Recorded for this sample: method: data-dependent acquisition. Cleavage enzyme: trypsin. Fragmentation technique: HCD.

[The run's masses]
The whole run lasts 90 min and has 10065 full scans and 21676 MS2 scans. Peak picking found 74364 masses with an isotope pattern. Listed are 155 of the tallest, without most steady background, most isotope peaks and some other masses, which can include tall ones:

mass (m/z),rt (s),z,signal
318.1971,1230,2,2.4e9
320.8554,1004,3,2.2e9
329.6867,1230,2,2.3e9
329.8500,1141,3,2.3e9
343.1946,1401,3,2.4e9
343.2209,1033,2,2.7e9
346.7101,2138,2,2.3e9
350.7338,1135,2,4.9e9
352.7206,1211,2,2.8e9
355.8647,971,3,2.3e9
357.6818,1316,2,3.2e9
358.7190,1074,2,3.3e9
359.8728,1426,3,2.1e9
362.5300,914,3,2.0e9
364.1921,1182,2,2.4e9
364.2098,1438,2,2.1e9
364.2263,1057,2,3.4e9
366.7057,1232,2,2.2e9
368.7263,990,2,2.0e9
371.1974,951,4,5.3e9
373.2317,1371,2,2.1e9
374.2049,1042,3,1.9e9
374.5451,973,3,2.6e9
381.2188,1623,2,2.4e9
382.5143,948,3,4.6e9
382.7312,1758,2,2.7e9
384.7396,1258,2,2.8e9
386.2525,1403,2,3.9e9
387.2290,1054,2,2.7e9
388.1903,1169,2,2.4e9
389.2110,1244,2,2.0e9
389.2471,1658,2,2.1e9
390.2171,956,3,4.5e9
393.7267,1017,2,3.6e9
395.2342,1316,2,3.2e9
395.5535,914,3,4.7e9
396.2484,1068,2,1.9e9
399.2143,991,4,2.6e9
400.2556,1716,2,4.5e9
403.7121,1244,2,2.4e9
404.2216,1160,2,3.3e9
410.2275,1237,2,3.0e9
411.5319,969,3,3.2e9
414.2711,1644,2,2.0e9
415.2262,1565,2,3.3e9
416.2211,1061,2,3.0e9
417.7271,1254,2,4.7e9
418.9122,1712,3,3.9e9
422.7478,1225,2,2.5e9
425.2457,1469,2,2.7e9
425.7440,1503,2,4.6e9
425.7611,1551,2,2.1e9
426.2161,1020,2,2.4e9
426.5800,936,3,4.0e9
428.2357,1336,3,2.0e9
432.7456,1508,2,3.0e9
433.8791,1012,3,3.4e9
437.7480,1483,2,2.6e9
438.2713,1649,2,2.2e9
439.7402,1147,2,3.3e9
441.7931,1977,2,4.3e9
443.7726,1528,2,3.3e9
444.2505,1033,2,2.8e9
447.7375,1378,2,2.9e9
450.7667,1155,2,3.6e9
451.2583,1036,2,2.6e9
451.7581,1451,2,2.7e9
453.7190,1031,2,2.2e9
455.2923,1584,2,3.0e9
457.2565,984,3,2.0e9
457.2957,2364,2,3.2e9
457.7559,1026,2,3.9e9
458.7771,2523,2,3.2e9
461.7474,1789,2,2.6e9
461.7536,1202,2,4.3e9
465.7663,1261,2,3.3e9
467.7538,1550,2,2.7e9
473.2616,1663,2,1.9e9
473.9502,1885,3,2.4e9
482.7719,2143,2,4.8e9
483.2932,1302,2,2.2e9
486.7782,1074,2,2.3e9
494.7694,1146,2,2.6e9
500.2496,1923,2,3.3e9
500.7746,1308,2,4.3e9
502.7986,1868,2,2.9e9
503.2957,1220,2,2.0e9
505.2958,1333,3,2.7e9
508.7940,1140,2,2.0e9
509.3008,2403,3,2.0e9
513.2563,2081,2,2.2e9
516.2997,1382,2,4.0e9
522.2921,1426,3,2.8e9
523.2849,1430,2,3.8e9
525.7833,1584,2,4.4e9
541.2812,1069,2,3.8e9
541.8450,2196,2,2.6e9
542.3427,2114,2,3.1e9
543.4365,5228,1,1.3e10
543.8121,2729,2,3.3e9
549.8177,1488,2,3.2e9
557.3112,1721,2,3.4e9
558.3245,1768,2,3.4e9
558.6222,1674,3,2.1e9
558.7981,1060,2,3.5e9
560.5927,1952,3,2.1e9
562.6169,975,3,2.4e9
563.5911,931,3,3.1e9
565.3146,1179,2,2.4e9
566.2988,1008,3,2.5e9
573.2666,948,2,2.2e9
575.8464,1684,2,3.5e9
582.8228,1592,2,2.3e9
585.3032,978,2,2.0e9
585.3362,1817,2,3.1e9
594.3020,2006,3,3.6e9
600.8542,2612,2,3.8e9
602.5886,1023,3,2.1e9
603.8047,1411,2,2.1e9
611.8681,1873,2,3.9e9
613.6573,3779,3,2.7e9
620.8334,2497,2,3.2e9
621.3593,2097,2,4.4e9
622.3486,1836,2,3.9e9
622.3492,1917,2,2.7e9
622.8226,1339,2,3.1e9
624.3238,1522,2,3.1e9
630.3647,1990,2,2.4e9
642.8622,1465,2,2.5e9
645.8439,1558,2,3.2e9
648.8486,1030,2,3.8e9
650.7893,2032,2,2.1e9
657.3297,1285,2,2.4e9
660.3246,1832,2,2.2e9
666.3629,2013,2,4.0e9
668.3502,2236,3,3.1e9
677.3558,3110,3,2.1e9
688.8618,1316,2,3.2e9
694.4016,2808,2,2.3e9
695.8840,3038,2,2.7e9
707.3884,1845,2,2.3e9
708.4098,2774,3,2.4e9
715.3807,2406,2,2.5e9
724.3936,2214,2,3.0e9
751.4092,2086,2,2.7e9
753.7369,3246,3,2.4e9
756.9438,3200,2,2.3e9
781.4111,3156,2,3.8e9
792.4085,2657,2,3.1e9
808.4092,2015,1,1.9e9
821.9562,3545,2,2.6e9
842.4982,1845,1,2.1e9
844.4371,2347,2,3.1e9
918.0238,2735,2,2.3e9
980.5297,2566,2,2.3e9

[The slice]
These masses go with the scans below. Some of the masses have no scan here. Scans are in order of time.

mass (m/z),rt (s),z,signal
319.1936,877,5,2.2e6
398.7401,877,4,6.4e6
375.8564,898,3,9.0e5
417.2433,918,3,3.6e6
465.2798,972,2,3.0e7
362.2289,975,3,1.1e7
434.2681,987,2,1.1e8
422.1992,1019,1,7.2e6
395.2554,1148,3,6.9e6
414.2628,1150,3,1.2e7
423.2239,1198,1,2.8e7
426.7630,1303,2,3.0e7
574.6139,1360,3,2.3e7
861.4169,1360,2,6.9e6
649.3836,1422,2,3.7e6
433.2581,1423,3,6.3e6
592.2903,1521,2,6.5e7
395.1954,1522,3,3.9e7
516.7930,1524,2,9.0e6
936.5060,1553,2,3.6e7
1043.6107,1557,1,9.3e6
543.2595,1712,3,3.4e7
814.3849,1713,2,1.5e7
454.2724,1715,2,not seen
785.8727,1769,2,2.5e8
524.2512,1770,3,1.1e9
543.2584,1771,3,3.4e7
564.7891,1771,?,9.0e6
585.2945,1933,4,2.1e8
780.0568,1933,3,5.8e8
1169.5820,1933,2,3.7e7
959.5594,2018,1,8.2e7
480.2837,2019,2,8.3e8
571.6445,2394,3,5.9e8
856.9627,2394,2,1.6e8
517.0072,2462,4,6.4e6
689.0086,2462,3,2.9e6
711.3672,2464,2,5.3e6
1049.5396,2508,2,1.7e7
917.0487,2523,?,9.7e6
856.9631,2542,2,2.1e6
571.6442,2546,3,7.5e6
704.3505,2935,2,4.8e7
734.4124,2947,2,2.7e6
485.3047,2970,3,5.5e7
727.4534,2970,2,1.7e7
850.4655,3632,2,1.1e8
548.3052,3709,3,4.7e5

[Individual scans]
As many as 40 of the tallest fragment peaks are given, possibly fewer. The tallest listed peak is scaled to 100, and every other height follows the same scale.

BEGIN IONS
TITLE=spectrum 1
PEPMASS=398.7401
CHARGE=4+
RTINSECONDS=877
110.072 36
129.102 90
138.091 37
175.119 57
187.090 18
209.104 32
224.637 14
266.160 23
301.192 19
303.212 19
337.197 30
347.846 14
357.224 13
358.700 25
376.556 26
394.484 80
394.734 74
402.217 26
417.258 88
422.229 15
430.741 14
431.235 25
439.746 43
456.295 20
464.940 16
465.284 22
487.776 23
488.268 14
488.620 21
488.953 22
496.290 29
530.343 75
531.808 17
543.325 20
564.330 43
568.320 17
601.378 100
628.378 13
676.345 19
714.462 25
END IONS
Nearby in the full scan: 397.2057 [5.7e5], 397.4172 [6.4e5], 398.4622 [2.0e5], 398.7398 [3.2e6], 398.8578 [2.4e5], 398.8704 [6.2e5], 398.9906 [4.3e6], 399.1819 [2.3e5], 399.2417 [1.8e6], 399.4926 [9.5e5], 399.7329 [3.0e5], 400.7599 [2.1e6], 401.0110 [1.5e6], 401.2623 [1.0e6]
Possible identities: {"KAHKPGSATIALNKR": 0.99}
Marked peaks:
175.119: y1
303.212: y2
417.258: y3
530.343: y4
601.378: y5
301.192: y5++
714.462: y6
564.330: y11++
376.556: y11+++
628.378: y12++
464.940: y13+++
488.620: y14+++
337.197: b3
439.746: b9++
496.290: b10++
531.808: b11++
224.637: b4-NH3++
430.741: b9-H2O++
431.235: b9-NH3++
487.776: b10-NH3++
394.484: prec-NH3++++
209.104: internal-AH
266.160: internal-HK
110.072: immonium H
394.734: prec-NH3++++ isotope
488.953: y14+++ isotope

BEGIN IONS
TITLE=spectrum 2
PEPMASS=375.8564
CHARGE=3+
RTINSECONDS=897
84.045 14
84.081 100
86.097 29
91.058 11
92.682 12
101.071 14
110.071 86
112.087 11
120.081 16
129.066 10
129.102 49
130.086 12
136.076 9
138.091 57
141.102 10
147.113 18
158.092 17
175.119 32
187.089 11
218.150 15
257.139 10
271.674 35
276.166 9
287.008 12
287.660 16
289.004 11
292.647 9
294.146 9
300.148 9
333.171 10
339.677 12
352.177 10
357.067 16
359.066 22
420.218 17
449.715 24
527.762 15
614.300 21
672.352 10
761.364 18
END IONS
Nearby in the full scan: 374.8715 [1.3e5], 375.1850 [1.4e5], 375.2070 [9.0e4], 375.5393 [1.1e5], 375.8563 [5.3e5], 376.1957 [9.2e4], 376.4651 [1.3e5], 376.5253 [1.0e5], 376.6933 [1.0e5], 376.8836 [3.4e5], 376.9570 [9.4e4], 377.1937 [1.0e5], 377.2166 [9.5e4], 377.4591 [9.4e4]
Possible identities: {"AGVHFGH[+15.9949]QTR": 0.50, "none of these": 0.50}
Marked peaks:
175.119: y1
276.166: y2
614.300: y5
761.364: y6
449.715: y7++
300.148: y7+++
333.171: y8+++
527.762: y9++
352.177: y9+++
129.066: b2
158.092: y1-NH3
101.071: a2
84.045: immonium Q-NH3
110.071: immonium H
112.087: immonium R-NH3
120.081: immonium F

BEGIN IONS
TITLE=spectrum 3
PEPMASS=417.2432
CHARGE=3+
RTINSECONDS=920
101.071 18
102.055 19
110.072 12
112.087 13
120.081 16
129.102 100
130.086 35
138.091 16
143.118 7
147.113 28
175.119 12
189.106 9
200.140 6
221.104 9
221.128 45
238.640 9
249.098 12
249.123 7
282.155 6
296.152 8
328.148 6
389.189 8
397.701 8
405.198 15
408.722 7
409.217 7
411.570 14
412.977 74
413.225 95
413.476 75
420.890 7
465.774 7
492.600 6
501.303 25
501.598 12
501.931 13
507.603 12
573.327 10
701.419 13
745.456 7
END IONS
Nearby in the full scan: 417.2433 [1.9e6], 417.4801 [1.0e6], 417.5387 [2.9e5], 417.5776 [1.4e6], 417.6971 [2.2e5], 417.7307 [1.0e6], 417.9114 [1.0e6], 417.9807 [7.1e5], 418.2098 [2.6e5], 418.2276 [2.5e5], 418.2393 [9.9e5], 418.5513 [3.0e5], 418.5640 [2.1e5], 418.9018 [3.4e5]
Possible identities: {"KTFTAKPETVK": 0.90}
Marked peaks:
147.113: y1
238.640: y4++
573.327: y5
701.419: y6
129.102: y1-H2O
130.086: y1-NH3
411.570: prec-NH3+++
102.055: immonium E
120.081: immonium F

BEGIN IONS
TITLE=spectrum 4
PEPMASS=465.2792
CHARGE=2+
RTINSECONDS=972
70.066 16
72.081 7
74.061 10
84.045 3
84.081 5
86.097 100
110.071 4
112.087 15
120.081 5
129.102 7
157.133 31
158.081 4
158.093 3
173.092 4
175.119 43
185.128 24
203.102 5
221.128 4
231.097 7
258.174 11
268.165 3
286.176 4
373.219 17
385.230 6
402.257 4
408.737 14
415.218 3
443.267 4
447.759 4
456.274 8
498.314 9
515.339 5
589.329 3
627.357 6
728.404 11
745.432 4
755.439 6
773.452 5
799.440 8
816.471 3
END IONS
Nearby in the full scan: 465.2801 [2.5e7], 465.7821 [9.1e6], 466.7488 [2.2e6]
Possible identities: no confident match

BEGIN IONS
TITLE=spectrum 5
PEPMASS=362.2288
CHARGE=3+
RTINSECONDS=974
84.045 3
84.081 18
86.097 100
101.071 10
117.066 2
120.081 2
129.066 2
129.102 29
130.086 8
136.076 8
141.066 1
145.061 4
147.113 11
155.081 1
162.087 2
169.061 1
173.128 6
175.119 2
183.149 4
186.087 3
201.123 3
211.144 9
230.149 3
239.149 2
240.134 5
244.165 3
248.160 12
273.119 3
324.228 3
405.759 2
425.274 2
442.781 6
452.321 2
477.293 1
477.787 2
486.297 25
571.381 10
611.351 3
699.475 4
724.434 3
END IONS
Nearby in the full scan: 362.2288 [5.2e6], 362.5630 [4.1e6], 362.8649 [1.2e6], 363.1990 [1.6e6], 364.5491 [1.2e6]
Possible identities: {"ISGQKPLITK": 0.99}
Marked peaks:
147.113: y1
248.160: y2
571.381: y5
699.475: y6
442.781: y8++
486.297: y9++
201.123: b2
611.351: b6
724.434: b7
129.102: y1-H2O
130.086: y1-NH3
405.759: y7-NH3++
477.293: y9-H2O++
477.787: y9-NH3++
240.134: b3-H2O
173.128: a2
230.149: a3
117.066: internal-SG-CO
145.061: internal-SG
183.149: internal-PL-CO
186.087: internal-GQ
211.144: internal-PL
273.119: internal-SGQ
324.228: internal-PLI
425.274: internal-PLIT
452.321: internal-KPLI
84.045: immonium Q-NH3
84.081: immonium K-NH3
86.097: immonium L/I
101.071: immonium Q

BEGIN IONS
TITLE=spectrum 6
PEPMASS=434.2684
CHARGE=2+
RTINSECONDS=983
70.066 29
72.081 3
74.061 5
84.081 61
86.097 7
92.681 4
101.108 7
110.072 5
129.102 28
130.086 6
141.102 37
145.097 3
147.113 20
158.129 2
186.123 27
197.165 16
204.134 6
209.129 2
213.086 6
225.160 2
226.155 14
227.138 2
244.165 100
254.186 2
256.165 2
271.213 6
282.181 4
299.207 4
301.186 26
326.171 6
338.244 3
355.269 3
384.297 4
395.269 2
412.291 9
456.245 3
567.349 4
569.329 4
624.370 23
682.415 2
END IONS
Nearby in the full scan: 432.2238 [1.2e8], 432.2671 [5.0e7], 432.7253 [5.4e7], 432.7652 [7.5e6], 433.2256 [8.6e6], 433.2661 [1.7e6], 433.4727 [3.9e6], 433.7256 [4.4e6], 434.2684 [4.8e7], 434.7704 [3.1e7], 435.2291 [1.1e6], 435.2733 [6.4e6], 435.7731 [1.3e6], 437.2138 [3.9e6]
Possible identities: {"[+57.0215]-KILPDPK": 0.45, "K[+57.0215]ILPDPK": 0.40}
Marked peaks for the leading candidate:
147.113: y1
244.165: y2
456.245: y4
569.329: y5
682.415: y6
186.123: b1
299.207: b2
412.291: b3
624.370: b5
129.102: y1-H2O
130.086: y1-NH3
226.155: y2-H2O
227.138: y2-NH3
282.181: b2-NH3
395.269: b3-NH3
158.129: a1
271.213: a2
384.297: a3
213.086: internal-PD
326.171: internal-LPD
70.066: immonium P
84.081: immonium K-NH3
86.097: immonium L/I
101.108: immonium K

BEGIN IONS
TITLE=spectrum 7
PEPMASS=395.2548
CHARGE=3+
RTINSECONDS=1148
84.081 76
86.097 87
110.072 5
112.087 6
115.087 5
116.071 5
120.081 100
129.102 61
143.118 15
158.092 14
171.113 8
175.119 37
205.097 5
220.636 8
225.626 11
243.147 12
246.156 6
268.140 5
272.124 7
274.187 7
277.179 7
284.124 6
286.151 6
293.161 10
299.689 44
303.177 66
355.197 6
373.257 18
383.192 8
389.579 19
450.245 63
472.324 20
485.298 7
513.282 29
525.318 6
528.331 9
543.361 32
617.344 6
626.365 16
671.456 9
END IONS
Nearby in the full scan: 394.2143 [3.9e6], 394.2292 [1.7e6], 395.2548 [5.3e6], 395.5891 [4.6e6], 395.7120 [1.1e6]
Possible identities: {"KGDVLKAVVVR": 0.99}
Marked peaks:
175.119: y1
274.187: y2
373.257: y3
472.324: y4
543.361: y5
671.456: y6
528.331: y10++
158.092: y1-NH3
284.124: b3-NH3
383.192: b4-NH3
389.579: prec-NH3+++
272.124: internal-GDV
84.081: immonium K-NH3
86.097: immonium L/I
112.087: immonium R-NH3

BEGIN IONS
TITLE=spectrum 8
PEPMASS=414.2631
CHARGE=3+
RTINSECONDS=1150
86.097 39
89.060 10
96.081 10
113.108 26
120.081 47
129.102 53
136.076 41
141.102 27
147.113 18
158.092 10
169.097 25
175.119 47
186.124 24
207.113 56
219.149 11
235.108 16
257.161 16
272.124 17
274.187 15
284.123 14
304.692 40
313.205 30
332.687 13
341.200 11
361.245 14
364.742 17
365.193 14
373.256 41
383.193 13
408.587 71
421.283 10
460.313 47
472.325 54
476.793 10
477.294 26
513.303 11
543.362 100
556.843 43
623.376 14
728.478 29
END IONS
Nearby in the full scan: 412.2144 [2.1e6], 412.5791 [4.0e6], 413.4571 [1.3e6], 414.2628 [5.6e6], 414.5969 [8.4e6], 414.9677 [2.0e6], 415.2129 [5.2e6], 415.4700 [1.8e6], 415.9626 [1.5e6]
Compared with scan 7, the neutral mass is about 57.02 Da heavier. Shared peaks include scan 7's y1, y2, y3, y4 and y5. Shifted by that mass, divided by the ion's charge: that scan's y6 to 728.478, y10++ to 556.843.
Possible identities: {"KGDVLK[+57.0215]AVVVR": 0.90}
Marked peaks:
175.119: y1
274.187: y2
373.256: y3
472.325: y4
543.362: y5
728.478: y6
364.742: y6++
421.283: y7++
556.843: y10++
186.124: b2
513.303: b5
158.092: y1-NH3
257.161: y2-NH3
169.097: b2-NH3
284.123: b3-NH3
383.193: b4-NH3
341.200: b6-NH3++
408.587: prec-NH3+++
272.124: internal-GDV
86.097: immonium L/I

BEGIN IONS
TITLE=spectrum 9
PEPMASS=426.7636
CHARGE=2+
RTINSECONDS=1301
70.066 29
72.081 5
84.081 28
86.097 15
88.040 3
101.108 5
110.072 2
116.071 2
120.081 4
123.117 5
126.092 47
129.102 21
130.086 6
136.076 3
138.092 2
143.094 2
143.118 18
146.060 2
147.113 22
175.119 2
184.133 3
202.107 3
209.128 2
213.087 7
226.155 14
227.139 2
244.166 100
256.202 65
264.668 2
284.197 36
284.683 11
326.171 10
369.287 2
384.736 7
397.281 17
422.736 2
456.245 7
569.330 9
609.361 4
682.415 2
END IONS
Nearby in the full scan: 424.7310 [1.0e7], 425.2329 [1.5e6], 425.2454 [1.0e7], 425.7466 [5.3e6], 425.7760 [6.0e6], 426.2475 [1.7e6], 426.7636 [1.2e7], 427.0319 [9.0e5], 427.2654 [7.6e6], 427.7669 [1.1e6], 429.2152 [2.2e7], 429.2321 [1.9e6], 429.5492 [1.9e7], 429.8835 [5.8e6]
Possible identities: {"K[+42.0106]ILPDPK": 0.90}
Marked peaks:
147.113: y1
244.166: y2
456.245: y4
569.330: y5
682.415: y6
284.197: b2
397.281: b3
609.361: b5
129.102: y1-H2O
130.086: y1-NH3
226.155: y2-H2O
227.139: y2-NH3
143.118: a1
256.202: a2
369.287: a3
213.087: internal-PD
326.171: internal-LPD
70.066: immonium P
84.081: immonium K-NH3
86.097: immonium L/I
88.040: immonium D
101.108: immonium K
126.092: immonium K(ac)-NH3

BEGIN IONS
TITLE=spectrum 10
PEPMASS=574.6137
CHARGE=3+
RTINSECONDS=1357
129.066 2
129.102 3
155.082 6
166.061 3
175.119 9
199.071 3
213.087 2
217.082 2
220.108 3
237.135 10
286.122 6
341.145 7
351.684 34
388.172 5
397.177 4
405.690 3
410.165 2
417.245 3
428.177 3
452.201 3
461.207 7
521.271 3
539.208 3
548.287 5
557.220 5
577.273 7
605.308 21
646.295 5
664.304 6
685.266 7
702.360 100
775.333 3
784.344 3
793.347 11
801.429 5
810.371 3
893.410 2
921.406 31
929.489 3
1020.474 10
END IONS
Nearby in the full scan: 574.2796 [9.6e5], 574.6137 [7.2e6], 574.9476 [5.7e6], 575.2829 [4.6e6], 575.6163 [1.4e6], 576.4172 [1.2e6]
Possible identities: {"VHPDQSEQVPGMIER": 0.99}
Marked peaks:
175.119: y1
417.245: y3
548.287: y4
605.308: y5
702.360: y6
351.684: y6++
801.429: y7
929.489: y8
237.135: b2
577.273: b5
664.304: b6
793.347: b7
397.177: b7++
921.406: b8
461.207: b8++
1020.474: b9
646.295: b6-H2O
775.333: b7-H2O
388.172: b7-H2O++
452.201: b8-H2O++
893.410: a8
155.082: internal-PG
199.071: internal-SE-H2O
213.087: internal-PD
217.082: internal-SE
286.122: internal-PGM
341.145: internal-PDQ
428.177: internal-PDQS
557.220: internal-PDQSE

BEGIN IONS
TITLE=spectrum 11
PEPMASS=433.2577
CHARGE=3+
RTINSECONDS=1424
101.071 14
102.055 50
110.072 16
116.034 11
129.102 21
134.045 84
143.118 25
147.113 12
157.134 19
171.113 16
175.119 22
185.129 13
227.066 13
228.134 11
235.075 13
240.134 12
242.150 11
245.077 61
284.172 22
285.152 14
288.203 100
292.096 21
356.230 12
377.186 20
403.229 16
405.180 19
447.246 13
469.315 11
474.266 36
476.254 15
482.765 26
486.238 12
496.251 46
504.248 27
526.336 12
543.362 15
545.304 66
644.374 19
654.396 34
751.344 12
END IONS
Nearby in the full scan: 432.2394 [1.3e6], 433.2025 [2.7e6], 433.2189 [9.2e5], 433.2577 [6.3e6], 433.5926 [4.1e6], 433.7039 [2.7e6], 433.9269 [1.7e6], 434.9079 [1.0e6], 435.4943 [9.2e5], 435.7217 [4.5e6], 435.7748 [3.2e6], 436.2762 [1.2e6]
Possible identities: {"KQVIGQVAADLR": 0.99}
Marked peaks:
175.119: y1
288.203: y2
403.229: y3
474.266: y4
545.304: y5
644.374: y6
356.230: b3
469.315: b4
526.336: b5
654.396: b6
240.134: b2-NH3
242.150: internal-VAA
101.071: immonium Q

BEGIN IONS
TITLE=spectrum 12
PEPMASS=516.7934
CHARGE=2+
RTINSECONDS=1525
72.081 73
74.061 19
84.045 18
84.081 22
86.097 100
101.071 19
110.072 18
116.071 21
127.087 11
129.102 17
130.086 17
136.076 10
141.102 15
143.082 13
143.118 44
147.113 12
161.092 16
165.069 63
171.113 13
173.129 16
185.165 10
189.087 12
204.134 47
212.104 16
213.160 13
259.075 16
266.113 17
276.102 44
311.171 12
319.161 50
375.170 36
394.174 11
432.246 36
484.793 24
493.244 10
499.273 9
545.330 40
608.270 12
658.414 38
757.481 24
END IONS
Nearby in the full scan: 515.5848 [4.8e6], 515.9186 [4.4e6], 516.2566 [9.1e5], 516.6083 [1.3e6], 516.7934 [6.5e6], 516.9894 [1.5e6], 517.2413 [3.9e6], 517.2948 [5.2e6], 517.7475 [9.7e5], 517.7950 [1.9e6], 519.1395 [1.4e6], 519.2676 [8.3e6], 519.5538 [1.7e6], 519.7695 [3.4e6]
Possible identities: {"M[+15.9949]QVILLD[+57.0215]K": 0.75, "none of these": 0.25}
Marked peaks:
147.113: y1
319.161: y2
432.246: y3
545.330: y4
658.414: y5
757.481: y6
276.102: b2
375.170: b3
129.102: y1-H2O
130.086: y1-NH3
212.104: b2-CH4SO
259.075: b2-NH3
311.171: b3-CH4SO
484.793: prec-CH4SO++
185.165: internal-VI-CO
213.160: internal-VI
72.081: immonium V
84.045: immonium Q-NH3
84.081: immonium K-NH3
86.097: immonium L/I
101.071: immonium Q

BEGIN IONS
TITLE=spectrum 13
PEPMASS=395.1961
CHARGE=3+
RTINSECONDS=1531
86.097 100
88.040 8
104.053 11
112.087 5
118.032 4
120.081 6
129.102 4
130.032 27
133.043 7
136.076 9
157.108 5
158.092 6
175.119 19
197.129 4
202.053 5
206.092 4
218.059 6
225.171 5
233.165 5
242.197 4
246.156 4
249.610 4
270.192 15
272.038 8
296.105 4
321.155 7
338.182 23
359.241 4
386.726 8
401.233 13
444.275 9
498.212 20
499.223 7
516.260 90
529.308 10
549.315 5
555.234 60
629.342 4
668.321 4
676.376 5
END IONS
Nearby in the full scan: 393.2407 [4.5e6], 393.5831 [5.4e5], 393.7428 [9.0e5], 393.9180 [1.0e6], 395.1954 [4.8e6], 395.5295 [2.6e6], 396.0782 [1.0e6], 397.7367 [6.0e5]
Possible identities: {"RLMDLGC[+57.0215]YR": 0.99}
Marked peaks:
175.119: y1
338.182: y2
498.212: y3
249.610: y3++
555.234: y4
668.321: y5
270.192: b2
401.233: b3
516.260: b4
629.342: b5
157.108: y1-H2O
158.092: y1-NH3
321.155: y2-NH3
242.197: a2
218.059: internal-GC[+57.0215]
86.097: immonium L/I
88.040: immonium D
104.053: immonium M
112.087: immonium R-NH3
133.043: immonium C(cam)
136.076: immonium Y

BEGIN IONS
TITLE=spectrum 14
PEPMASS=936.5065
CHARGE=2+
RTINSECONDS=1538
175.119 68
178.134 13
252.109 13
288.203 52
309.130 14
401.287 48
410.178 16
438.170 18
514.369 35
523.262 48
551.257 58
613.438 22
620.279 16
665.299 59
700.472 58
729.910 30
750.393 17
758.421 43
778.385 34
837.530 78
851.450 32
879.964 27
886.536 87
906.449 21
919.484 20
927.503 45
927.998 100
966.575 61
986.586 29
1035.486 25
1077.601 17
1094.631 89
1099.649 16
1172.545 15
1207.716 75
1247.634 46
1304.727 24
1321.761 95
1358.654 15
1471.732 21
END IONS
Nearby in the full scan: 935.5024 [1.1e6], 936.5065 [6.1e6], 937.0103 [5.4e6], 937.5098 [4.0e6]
Possible identities: {"IGGEGHNLQEHSVILIR": 0.99}
Marked peaks:
175.119: y1
288.203: y2
401.287: y3
514.369: y4
613.438: y5
700.472: y6
837.530: y7
966.575: y8
1094.631: y9
1207.716: y10
1321.761: y11
729.910: y12++
758.421: y13++
851.450: y15++
879.964: y16++
551.257: b6
665.299: b7
778.385: b8
906.449: b9
1035.486: b10
1172.545: b11
1358.654: b13
1471.732: b14
1077.601: y9-NH3
1304.727: y11-NH3
523.262: a6
750.393: a8
927.503: prec-H2O++
927.998: prec-NH3++
252.109: internal-HN
309.130: internal-GHN
438.170: internal-EGHN

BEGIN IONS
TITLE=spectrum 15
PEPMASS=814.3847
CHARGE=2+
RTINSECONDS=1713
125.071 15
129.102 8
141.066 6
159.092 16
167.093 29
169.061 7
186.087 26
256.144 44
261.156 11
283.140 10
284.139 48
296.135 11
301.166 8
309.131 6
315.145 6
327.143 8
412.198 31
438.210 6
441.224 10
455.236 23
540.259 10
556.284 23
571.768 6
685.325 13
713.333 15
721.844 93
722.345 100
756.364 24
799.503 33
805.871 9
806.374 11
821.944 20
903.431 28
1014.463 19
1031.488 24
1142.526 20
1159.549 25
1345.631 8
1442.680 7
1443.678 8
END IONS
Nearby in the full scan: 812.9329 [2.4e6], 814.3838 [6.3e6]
Possible identities: {"ANPWQQFAETH[+57.0215]NK": 0.90}
Marked peaks:
261.156: y2
455.236: y3
556.284: y4
685.325: y5
756.364: y6
903.431: y7
1031.488: y8
1159.549: y9
1345.631: y10
1442.680: y11
721.844: y11++
186.087: b2
283.140: b3
129.102: y1-H2O
438.210: y3-NH3
1014.463: y8-NH3
1142.526: y9-NH3
571.768: y9-NH3++
713.333: y11-NH3++
169.061: b2-NH3
805.871: prec-NH3++
256.144: internal-PW-CO
284.139: internal-PW
296.135: internal-TH[+57.0215]
309.131: internal-H[+57.0215]N
315.145: internal-WQ
412.198: internal-PWQ
540.259: internal-PWQQ
159.092: immonium W
722.345: y11++ isotope
806.374: prec-NH3++ isotope
1443.678: y11 isotope

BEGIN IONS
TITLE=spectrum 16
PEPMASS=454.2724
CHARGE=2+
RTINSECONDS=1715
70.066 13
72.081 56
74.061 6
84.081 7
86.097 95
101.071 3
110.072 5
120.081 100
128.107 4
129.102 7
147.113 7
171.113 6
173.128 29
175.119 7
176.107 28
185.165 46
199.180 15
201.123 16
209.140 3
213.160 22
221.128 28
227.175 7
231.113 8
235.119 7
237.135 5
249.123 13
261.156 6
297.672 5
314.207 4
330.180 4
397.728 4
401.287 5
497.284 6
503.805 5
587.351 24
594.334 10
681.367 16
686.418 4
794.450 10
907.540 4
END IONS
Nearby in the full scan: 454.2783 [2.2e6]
Possible identities: {"LISPHVNK": 0.90}
Marked peaks:
147.113: y1
261.156: y2
497.284: y4
594.334: y5
297.672: y5++
681.367: y6
794.450: y7
397.728: y7++
227.175: b2
314.207: b3
129.102: y1-H2O
199.180: a2
907.540: prec
70.066: immonium P
72.081: immonium V
84.081: immonium K-NH3
86.097: immonium L/I
110.072: immonium H

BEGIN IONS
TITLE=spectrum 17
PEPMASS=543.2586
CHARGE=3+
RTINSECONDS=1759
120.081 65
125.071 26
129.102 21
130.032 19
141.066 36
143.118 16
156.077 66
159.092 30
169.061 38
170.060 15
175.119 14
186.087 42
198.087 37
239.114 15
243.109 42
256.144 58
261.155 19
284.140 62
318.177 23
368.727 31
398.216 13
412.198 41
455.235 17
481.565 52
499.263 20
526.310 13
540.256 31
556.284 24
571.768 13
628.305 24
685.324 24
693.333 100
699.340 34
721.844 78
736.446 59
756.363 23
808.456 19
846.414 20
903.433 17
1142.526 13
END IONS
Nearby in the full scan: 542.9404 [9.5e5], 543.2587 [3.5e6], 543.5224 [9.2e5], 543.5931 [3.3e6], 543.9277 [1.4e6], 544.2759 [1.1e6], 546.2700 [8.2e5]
Possible identities: {"ANPWQQFAETH[+57.0215]NK": 0.45, "ANPWQQFAE[+57.0215]THNK": 0.15, "none of these": 0.40}
Marked peaks for the leading candidate:
261.155: y2
455.235: y3
556.284: y4
685.324: y5
756.363: y6
903.433: y7
721.844: y11++
481.565: y11+++
186.087: b2
129.102: y1-H2O
1142.526: y9-NH3
571.768: y9-NH3++
169.061: b2-NH3
412.198: internal-PWQ
540.256: internal-PWQQ
120.081: immonium F
159.092: immonium W

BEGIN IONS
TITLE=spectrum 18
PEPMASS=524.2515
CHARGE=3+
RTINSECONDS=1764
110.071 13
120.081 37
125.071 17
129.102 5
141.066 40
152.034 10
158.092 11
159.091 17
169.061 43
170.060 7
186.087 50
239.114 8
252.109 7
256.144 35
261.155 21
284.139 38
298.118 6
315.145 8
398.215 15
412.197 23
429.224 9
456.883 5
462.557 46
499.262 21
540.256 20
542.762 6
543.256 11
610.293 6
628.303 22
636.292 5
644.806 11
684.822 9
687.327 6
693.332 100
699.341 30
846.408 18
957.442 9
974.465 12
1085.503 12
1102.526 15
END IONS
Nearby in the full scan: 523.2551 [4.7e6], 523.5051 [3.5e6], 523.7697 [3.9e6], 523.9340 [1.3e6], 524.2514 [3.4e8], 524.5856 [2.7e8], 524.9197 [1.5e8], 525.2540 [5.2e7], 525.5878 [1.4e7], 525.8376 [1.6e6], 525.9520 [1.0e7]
Against scan 15, this peptide measures about 57.02 Da lighter. Recurring here: that scan's b2 and y2. Shifted by that mass: that scan's y3 to 398.215, y4 to 499.262, y5 to 628.303, y6 to 699.341, y7 to 846.408.
Possible identities: {"ANPWQQFAETHNK": 0.99}
Marked peaks:
261.155: y2
398.215: y3
499.262: y4
628.303: y5
699.341: y6
846.408: y7
974.465: y8
1102.526: y9
644.806: y10++
693.332: y11++
462.557: y11+++
186.087: b2
129.102: y1-H2O
610.293: y5-H2O
957.442: y8-NH3
1085.503: y9-NH3
542.762: y9-H2O++
543.256: y9-NH3++
636.292: y10-NH3++
684.822: y11-NH3++
169.061: b2-NH3
158.092: a2
239.114: internal-TH
252.109: internal-HN
256.144: internal-PW-CO
284.139: internal-PW
315.145: internal-WQ
412.197: internal-PWQ
540.256: internal-PWQQ
687.327: internal-PWQQF
110.071: immonium H
120.081: immonium F
159.091: immonium W

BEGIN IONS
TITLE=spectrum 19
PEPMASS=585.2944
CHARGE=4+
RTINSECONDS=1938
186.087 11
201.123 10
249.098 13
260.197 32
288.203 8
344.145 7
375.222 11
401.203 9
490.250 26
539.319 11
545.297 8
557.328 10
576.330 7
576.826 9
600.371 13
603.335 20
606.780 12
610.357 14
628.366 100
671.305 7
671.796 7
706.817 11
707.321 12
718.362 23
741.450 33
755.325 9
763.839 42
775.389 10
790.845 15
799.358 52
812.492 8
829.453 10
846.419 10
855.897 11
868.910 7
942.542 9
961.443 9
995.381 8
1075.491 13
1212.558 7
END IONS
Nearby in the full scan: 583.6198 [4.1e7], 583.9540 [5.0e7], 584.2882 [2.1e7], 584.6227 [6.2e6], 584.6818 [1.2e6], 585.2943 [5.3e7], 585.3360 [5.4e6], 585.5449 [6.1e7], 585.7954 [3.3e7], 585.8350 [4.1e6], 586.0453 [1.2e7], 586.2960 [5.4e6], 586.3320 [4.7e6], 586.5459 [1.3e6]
Possible identities: {"KVLESAIANAEHNDGADIDDLK": 0.99}
Marked peaks:
260.197: y2
375.222: y3
490.250: y4
603.335: y5
718.362: y6
846.419: y8
961.443: y9
1075.491: y10
1212.558: y11
606.780: y11++
671.305: y12++
706.817: y13++
763.839: y14++
799.358: y15++
855.897: y16++
557.328: b5
628.366: b6
741.450: b7
812.492: b8
775.389: b15++
755.325: y14-NH3++
790.845: y15-NH3++
539.319: b5-H2O
610.357: b6-H2O
600.371: a6
186.087: internal-AN
344.145: internal-DID
401.203: internal-LESA
707.321: y13++ isotope

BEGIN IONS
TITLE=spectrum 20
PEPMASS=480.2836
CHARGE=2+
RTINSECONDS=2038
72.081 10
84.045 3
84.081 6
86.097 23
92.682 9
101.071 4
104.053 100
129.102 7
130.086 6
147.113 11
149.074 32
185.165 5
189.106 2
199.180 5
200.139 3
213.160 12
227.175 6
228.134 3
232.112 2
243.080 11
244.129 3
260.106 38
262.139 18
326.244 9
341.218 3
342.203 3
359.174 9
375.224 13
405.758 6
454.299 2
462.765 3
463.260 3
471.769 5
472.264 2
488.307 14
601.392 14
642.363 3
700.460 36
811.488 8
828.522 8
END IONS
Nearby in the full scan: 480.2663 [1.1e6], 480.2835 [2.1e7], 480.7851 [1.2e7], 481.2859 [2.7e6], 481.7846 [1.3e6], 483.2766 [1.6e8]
Possible identities: {"MQVILLDK": 0.99}
Marked peaks:
147.113: y1
262.139: y2
375.224: y3
488.307: y4
601.392: y5
700.460: y6
828.522: y7
260.106: b2
359.174: b3
472.264: b4
129.102: y1-H2O
130.086: y1-NH3
244.129: y2-H2O
811.488: y7-NH3
405.758: y7-H2O++
243.080: b2-NH3
232.112: a2
471.769: prec-NH3++
185.165: internal-VI-CO
199.180: internal-IL-CO
200.139: internal-QV-CO
213.160: internal-VI
227.175: internal-IL
228.134: internal-QV
326.244: internal-VIL
341.218: internal-QVI
342.203: internal-LLD
454.299: internal-QVIL
72.081: immonium V
84.045: immonium Q-NH3
84.081: immonium K-NH3
86.097: immonium L/I
101.071: immonium Q
104.053: immonium M

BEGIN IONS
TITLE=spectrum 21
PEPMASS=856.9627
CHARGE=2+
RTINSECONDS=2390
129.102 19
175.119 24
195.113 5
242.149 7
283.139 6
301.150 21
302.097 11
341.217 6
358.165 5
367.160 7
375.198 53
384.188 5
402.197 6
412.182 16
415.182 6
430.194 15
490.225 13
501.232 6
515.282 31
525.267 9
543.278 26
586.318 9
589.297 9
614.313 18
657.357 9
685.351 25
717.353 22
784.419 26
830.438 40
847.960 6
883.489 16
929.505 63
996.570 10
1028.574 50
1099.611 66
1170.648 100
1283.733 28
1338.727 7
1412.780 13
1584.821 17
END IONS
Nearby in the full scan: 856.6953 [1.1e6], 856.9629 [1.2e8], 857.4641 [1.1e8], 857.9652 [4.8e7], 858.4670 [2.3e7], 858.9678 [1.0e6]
Possible identities: {"KGDEIAAVVLQVDAER": 0.99}
Marked peaks:
175.119: y1
375.198: y3
490.225: y4
589.297: y5
717.353: y6
830.438: y7
929.505: y8
1028.574: y9
1099.611: y10
1170.648: y11
1283.733: y12
1412.780: y13
1584.821: y15
301.150: b3
430.194: b4
543.278: b5
614.313: b6
685.351: b7
784.419: b8
883.489: b9
996.570: b10
1338.727: b13
283.139: b3-H2O
412.182: b4-H2O
525.267: b5-H2O
402.197: a4
515.282: a5
586.318: a6
657.357: a7
847.960: prec-H2O++
242.149: internal-LQ
302.097: internal-GDE
341.217: internal-VLQ
415.182: internal-GDEI

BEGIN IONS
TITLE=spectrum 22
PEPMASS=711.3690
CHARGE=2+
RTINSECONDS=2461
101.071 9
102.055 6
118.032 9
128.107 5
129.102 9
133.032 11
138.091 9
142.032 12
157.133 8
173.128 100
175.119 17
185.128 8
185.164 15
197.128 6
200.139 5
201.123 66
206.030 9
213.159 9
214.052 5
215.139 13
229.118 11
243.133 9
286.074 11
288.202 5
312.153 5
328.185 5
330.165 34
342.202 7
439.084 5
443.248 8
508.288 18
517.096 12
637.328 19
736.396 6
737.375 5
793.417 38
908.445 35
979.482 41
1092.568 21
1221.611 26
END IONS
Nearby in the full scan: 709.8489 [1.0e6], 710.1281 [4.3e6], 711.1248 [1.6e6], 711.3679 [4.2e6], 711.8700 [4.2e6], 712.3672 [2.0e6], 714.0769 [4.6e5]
Possible identities: {"TVELADGVEGYLR": 0.99}
Marked peaks:
175.119: y1
288.202: y2
508.288: y4
637.328: y5
736.396: y6
793.417: y7
908.445: y8
979.482: y9
1092.568: y10
1221.611: y11
201.123: b2
330.165: b3
443.248: b4
312.153: b3-H2O
173.128: a2
157.133: internal-LA-CO
185.128: internal-LA
215.139: internal-EL-CO
229.118: internal-VE
243.133: internal-EL
342.202: internal-VEL
102.055: immonium E

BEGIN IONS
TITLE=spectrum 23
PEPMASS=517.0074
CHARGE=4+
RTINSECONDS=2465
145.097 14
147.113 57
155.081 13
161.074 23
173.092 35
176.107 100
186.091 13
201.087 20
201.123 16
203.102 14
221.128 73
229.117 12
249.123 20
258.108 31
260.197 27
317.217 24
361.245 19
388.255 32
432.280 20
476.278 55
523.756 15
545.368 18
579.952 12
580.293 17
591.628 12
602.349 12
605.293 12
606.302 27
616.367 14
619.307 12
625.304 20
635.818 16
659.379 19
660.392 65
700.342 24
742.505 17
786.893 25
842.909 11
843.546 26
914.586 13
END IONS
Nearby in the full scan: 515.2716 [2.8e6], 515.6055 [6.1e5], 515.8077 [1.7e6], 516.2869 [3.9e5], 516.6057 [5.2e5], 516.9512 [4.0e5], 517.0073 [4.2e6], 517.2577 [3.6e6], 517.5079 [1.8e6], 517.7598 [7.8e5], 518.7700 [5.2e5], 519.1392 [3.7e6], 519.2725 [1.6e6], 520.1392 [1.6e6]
Possible identities: {"FTAEGVQEIDYKDIATLK + an aluminium ion in place of three protons (+23.958 Da) (site open)": 0.90}
Marked peaks:
147.113: y1
260.197: y2
361.245: y3
432.280: y4
545.368: y5
660.392: y6
476.278: y8++
606.302: y16+++
249.123: b2
605.293: b6
221.128: a2
258.108: internal-AEG

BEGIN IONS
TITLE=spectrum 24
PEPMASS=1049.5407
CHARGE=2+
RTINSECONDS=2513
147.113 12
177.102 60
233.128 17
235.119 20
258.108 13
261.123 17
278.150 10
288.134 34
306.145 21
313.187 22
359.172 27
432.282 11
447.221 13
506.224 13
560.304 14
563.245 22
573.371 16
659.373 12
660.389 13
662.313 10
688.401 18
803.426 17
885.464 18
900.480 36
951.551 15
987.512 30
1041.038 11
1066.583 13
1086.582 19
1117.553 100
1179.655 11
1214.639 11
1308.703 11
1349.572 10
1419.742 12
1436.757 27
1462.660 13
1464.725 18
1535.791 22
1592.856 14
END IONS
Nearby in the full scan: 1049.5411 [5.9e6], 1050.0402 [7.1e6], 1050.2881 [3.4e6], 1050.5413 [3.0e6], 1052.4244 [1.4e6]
Compared with scan 23, the neutral mass is about 33.07 Da heavier. The peaks in common include that scan's y1, y4 and y6.
Possible identities: {"[+57.0215]-FTAEGVQEIDYKDIATLK": 0.70, "none of these": 0.30}
Marked peaks:
147.113: y1
432.282: y4
660.389: y6
951.551: y8
1066.583: y9
1179.655: y10
1308.703: y11
1436.757: y12
1592.856: y14
306.145: b2
506.224: b4
563.245: b5
662.313: b6
1419.742: y12-NH3
288.134: b2-H2O
359.172: b3-H2O
177.102: a1
278.150: a2
258.108: internal-QE

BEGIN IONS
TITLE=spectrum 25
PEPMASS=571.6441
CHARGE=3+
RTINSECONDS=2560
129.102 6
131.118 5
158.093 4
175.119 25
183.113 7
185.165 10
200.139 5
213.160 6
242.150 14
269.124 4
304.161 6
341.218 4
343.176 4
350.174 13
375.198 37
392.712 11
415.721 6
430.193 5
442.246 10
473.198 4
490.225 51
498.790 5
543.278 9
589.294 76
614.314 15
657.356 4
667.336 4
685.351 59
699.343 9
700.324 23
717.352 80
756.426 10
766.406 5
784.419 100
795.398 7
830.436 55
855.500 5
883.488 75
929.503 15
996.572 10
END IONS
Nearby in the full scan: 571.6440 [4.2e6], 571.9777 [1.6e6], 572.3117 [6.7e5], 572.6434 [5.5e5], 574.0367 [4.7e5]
Same neutral mass as scan 21, at another charge, but 3 min later. Recurring here: scan 21's b10, y1, y3, y4, y5, y6, y7 and y8.
Possible identities: {"KGDEIAAVVLQVDAER": 0.99}
Marked peaks:
175.119: y1
304.161: y2
375.198: y3
490.225: y4
589.294: y5
717.352: y6
830.436: y7
415.721: y7++
929.503: y8
430.193: b4
543.278: b5
614.314: b6
685.351: b7
343.176: b7++
784.419: b8
392.712: b8++
883.488: b9
442.246: b9++
996.572: b10
498.790: b10++
158.093: y1-NH3
473.198: y4-NH3
699.343: y6-H2O
700.324: y6-NH3
350.174: y6-H2O++
667.336: b7-H2O
766.406: b8-H2O
657.356: a7
756.426: a8
185.165: internal-VL-CO
213.160: internal-VL
242.150: internal-LQ
341.218: internal-VLQ

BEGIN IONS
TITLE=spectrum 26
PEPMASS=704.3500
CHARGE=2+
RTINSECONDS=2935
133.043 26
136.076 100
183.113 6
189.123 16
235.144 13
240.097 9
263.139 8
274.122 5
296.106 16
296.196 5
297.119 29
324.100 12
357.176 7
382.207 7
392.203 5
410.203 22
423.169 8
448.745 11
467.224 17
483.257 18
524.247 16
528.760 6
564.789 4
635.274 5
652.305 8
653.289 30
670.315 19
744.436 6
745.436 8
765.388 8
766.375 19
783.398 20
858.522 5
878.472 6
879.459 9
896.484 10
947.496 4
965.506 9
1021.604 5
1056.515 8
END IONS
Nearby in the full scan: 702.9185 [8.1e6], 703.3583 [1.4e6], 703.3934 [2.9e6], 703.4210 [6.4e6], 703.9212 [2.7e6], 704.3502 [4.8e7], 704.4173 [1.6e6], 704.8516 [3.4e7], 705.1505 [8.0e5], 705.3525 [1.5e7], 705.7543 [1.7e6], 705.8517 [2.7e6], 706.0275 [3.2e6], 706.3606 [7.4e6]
Possible identities: unknown

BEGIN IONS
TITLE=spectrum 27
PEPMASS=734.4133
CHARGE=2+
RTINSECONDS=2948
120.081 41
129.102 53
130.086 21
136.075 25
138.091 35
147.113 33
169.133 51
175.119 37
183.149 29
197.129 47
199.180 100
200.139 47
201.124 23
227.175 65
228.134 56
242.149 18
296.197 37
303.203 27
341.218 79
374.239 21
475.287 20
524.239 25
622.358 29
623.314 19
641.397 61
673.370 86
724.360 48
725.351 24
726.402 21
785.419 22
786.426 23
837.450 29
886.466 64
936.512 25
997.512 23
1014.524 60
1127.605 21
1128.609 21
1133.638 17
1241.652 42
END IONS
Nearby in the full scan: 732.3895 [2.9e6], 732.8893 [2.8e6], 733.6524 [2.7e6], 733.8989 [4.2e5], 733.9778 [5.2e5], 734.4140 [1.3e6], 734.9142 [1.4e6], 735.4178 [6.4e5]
Possible identities: {"LLNLQTYFTAGVK": 0.99}
Marked peaks:
147.113: y1
303.203: y3
374.239: y4
475.287: y5
622.358: y6
785.419: y7
886.466: y8
1014.524: y9
1127.605: y10
1241.652: y11
227.175: b2
341.218: b3
129.102: y1-H2O
130.086: y1-NH3
199.180: a2
200.139: internal-LN-CO
228.134: internal-LN
242.149: internal-LQ
120.081: immonium F
136.075: immonium Y
1128.609: y10 isotope

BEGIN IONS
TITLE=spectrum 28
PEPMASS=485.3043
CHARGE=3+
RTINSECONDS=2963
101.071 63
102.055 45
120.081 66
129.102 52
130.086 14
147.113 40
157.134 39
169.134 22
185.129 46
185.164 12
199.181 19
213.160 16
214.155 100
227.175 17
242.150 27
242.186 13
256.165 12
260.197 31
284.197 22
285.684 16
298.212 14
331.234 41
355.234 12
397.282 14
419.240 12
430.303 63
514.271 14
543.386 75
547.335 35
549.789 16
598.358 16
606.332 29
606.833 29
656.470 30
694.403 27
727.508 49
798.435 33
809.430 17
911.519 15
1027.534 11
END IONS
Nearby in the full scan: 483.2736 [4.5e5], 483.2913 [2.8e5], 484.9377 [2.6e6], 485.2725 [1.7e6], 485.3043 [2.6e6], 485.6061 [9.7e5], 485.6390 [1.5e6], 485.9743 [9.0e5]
Possible identities: {"LKENLEALLVALK": 0.99}
Marked peaks:
147.113: y1
260.197: y2
331.234: y3
430.303: y4
543.386: y5
656.470: y6
727.508: y7
242.186: b2
598.358: b5
798.435: b7
911.519: b8
129.102: y1-H2O
130.086: y1-NH3
284.197: internal-LVA
298.212: internal-ALL
397.282: internal-ALLV
102.055: immonium E

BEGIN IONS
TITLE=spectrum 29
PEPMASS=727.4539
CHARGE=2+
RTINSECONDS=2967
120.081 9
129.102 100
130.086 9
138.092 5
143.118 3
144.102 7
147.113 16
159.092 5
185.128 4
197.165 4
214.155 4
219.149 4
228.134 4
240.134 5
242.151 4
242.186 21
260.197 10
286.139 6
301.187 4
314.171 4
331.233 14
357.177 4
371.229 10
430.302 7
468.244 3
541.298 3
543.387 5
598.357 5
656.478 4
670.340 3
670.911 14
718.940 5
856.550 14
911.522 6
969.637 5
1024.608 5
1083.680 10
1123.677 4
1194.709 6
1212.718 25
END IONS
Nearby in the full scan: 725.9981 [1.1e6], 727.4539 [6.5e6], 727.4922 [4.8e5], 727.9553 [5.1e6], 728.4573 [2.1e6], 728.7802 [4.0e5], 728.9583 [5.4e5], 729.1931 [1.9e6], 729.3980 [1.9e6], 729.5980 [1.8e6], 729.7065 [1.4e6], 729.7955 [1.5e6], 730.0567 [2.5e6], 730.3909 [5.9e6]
The same neutral mass as scan 28, in a different charge state and at about the same time. Shared peaks include that scan's b2, b5, b8, y1, y2, y3, y4 and y5.
Possible identities: {"LKENLEALLVALK": 0.99}
Marked peaks:
147.113: y1
260.197: y2
331.233: y3
430.302: y4
543.387: y5
856.550: y8
969.637: y9
1083.680: y10
1212.718: y11
670.911: y12++
242.186: b2
371.229: b3
598.357: b5
911.522: b8
1024.608: b9
1123.677: b10
1194.709: b11
129.102: y1-H2O
130.086: y1-NH3
468.244: b4-NH3
718.940: prec-NH3++
185.128: internal-AL
228.134: internal-NL
314.171: internal-LEA
357.177: internal-ENL

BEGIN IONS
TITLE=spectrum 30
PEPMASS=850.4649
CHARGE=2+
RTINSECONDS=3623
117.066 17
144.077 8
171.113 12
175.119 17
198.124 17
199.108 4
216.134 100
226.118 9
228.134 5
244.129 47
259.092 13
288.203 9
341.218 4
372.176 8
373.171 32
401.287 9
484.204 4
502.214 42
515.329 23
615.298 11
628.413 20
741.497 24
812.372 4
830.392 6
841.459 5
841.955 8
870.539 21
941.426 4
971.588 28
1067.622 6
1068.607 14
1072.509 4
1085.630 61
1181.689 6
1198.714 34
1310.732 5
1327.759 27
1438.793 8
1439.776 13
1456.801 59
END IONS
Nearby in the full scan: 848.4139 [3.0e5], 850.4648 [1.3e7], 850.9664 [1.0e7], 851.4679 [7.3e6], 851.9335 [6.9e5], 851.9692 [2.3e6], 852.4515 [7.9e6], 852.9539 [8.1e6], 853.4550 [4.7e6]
Possible identities: {"[+57.0215]-SVEELNTELLNLLR": 0.65, "none of these": 0.35}
Marked peaks:
175.119: y1
288.203: y2
401.287: y3
515.329: y4
628.413: y5
741.497: y6
870.539: y7
971.588: y8
1085.630: y9
1198.714: y10
1327.759: y11
1456.801: y12
244.129: b2
373.171: b3
502.214: b4
615.298: b5
830.392: b7
1072.509: b9
1067.622: y9-H2O
1068.607: y9-NH3
1181.689: y10-NH3
1310.732: y11-NH3
1438.793: y12-H2O
1439.776: y12-NH3
226.118: b2-H2O
484.204: b4-H2O
812.372: b7-H2O
941.426: b8-H2O
117.066: a1
216.134: a2
841.459: prec-H2O++
841.955: prec-NH3++
228.134: internal-LN
259.092: internal-EE
341.218: internal-LLN
372.176: internal-EEL

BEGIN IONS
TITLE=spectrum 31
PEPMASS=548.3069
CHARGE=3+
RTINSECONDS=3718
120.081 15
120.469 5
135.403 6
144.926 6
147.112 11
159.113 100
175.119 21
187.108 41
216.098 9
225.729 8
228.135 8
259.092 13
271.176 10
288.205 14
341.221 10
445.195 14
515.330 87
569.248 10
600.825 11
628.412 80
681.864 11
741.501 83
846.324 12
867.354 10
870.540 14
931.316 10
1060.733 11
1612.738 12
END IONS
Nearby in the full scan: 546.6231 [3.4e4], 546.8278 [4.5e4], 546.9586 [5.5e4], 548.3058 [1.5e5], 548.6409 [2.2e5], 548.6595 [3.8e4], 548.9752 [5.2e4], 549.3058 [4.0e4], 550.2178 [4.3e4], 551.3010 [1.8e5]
Possible identities: {"SVEELNTELLNLLR": 0.99}
Marked peaks:
175.119: y1
288.205: y2
515.330: y4
628.412: y5
741.501: y6
870.540: y7
187.108: b2
445.195: b4
271.176: y2-NH3
159.113: a2
216.098: internal-NT
228.135: internal-LN
259.092: internal-EE
341.221: internal-LLN

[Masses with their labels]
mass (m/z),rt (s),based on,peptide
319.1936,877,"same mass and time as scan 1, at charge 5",KAHKPGSATIALNKR
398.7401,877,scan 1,KAHKPGSATIALNKR
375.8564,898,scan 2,AGVHFGH[+15.9949]QTR (uncertain)
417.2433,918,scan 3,KTFTAKPETVK
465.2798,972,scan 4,no label
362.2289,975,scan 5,ISGQKPLITK
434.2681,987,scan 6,[+57.0215]-KILPDPK (site uncertain)
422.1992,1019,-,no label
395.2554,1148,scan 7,KGDVLKAVVVR
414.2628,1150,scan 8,KGDVLK[+57.0215]AVVVR
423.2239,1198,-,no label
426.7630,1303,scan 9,K[+42.0106]ILPDPK
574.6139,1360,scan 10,VHPDQSEQVPGMIER
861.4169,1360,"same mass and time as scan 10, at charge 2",VHPDQSEQVPGMIER
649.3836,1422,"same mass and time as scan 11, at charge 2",KQVIGQVAADLR
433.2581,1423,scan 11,KQVIGQVAADLR
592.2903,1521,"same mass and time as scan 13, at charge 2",RLMDLGC[+57.0215]YR
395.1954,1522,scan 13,RLMDLGC[+57.0215]YR
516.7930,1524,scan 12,M[+15.9949]QVILLD[+57.0215]K (uncertain)
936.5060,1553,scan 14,IGGEGHNLQEHSVILIR
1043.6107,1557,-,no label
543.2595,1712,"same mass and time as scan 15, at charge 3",ANPWQQFAETH[+57.0215]NK
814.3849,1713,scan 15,ANPWQQFAETH[+57.0215]NK
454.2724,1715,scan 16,LISPHVNK
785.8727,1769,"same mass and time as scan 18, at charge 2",ANPWQQFAETHNK
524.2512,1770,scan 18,ANPWQQFAETHNK
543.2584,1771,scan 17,ANPWQQFAETH[+57.0215]NK (only a guess)
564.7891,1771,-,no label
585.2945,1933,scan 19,KVLESAIANAEHNDGADIDDLK
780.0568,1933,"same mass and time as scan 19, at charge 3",KVLESAIANAEHNDGADIDDLK
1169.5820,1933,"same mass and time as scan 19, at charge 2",KVLESAIANAEHNDGADIDDLK
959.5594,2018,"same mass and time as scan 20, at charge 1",MQVILLDK
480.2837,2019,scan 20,MQVILLDK
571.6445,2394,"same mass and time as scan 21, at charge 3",KGDEIAAVVLQVDAER
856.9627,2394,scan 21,KGDEIAAVVLQVDAER
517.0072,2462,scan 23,FTAEGVQEIDYKDIATLK with an aluminium ion in place of three protons (+23.958 Da) (unlocalised)
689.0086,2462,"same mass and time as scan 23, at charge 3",FTAEGVQEIDYKDIATLK + an aluminium ion in place of three protons (+23.958 Da) (site open)
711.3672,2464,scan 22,TVELADGVEGYLR
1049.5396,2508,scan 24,[+57.0215]-FTAEGVQEIDYKDIATLK (uncertain)
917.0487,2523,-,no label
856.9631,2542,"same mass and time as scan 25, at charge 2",KGDEIAAVVLQVDAER
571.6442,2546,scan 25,KGDEIAAVVLQVDAER
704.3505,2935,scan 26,no label
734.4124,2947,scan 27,LLNLQTYFTAGVK
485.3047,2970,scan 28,LKENLEALLVALK
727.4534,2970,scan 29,LKENLEALLVALK
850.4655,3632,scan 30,[+57.0215]-SVEELNTELLNLLR (uncertain)
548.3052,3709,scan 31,SVEELNTELLNLLR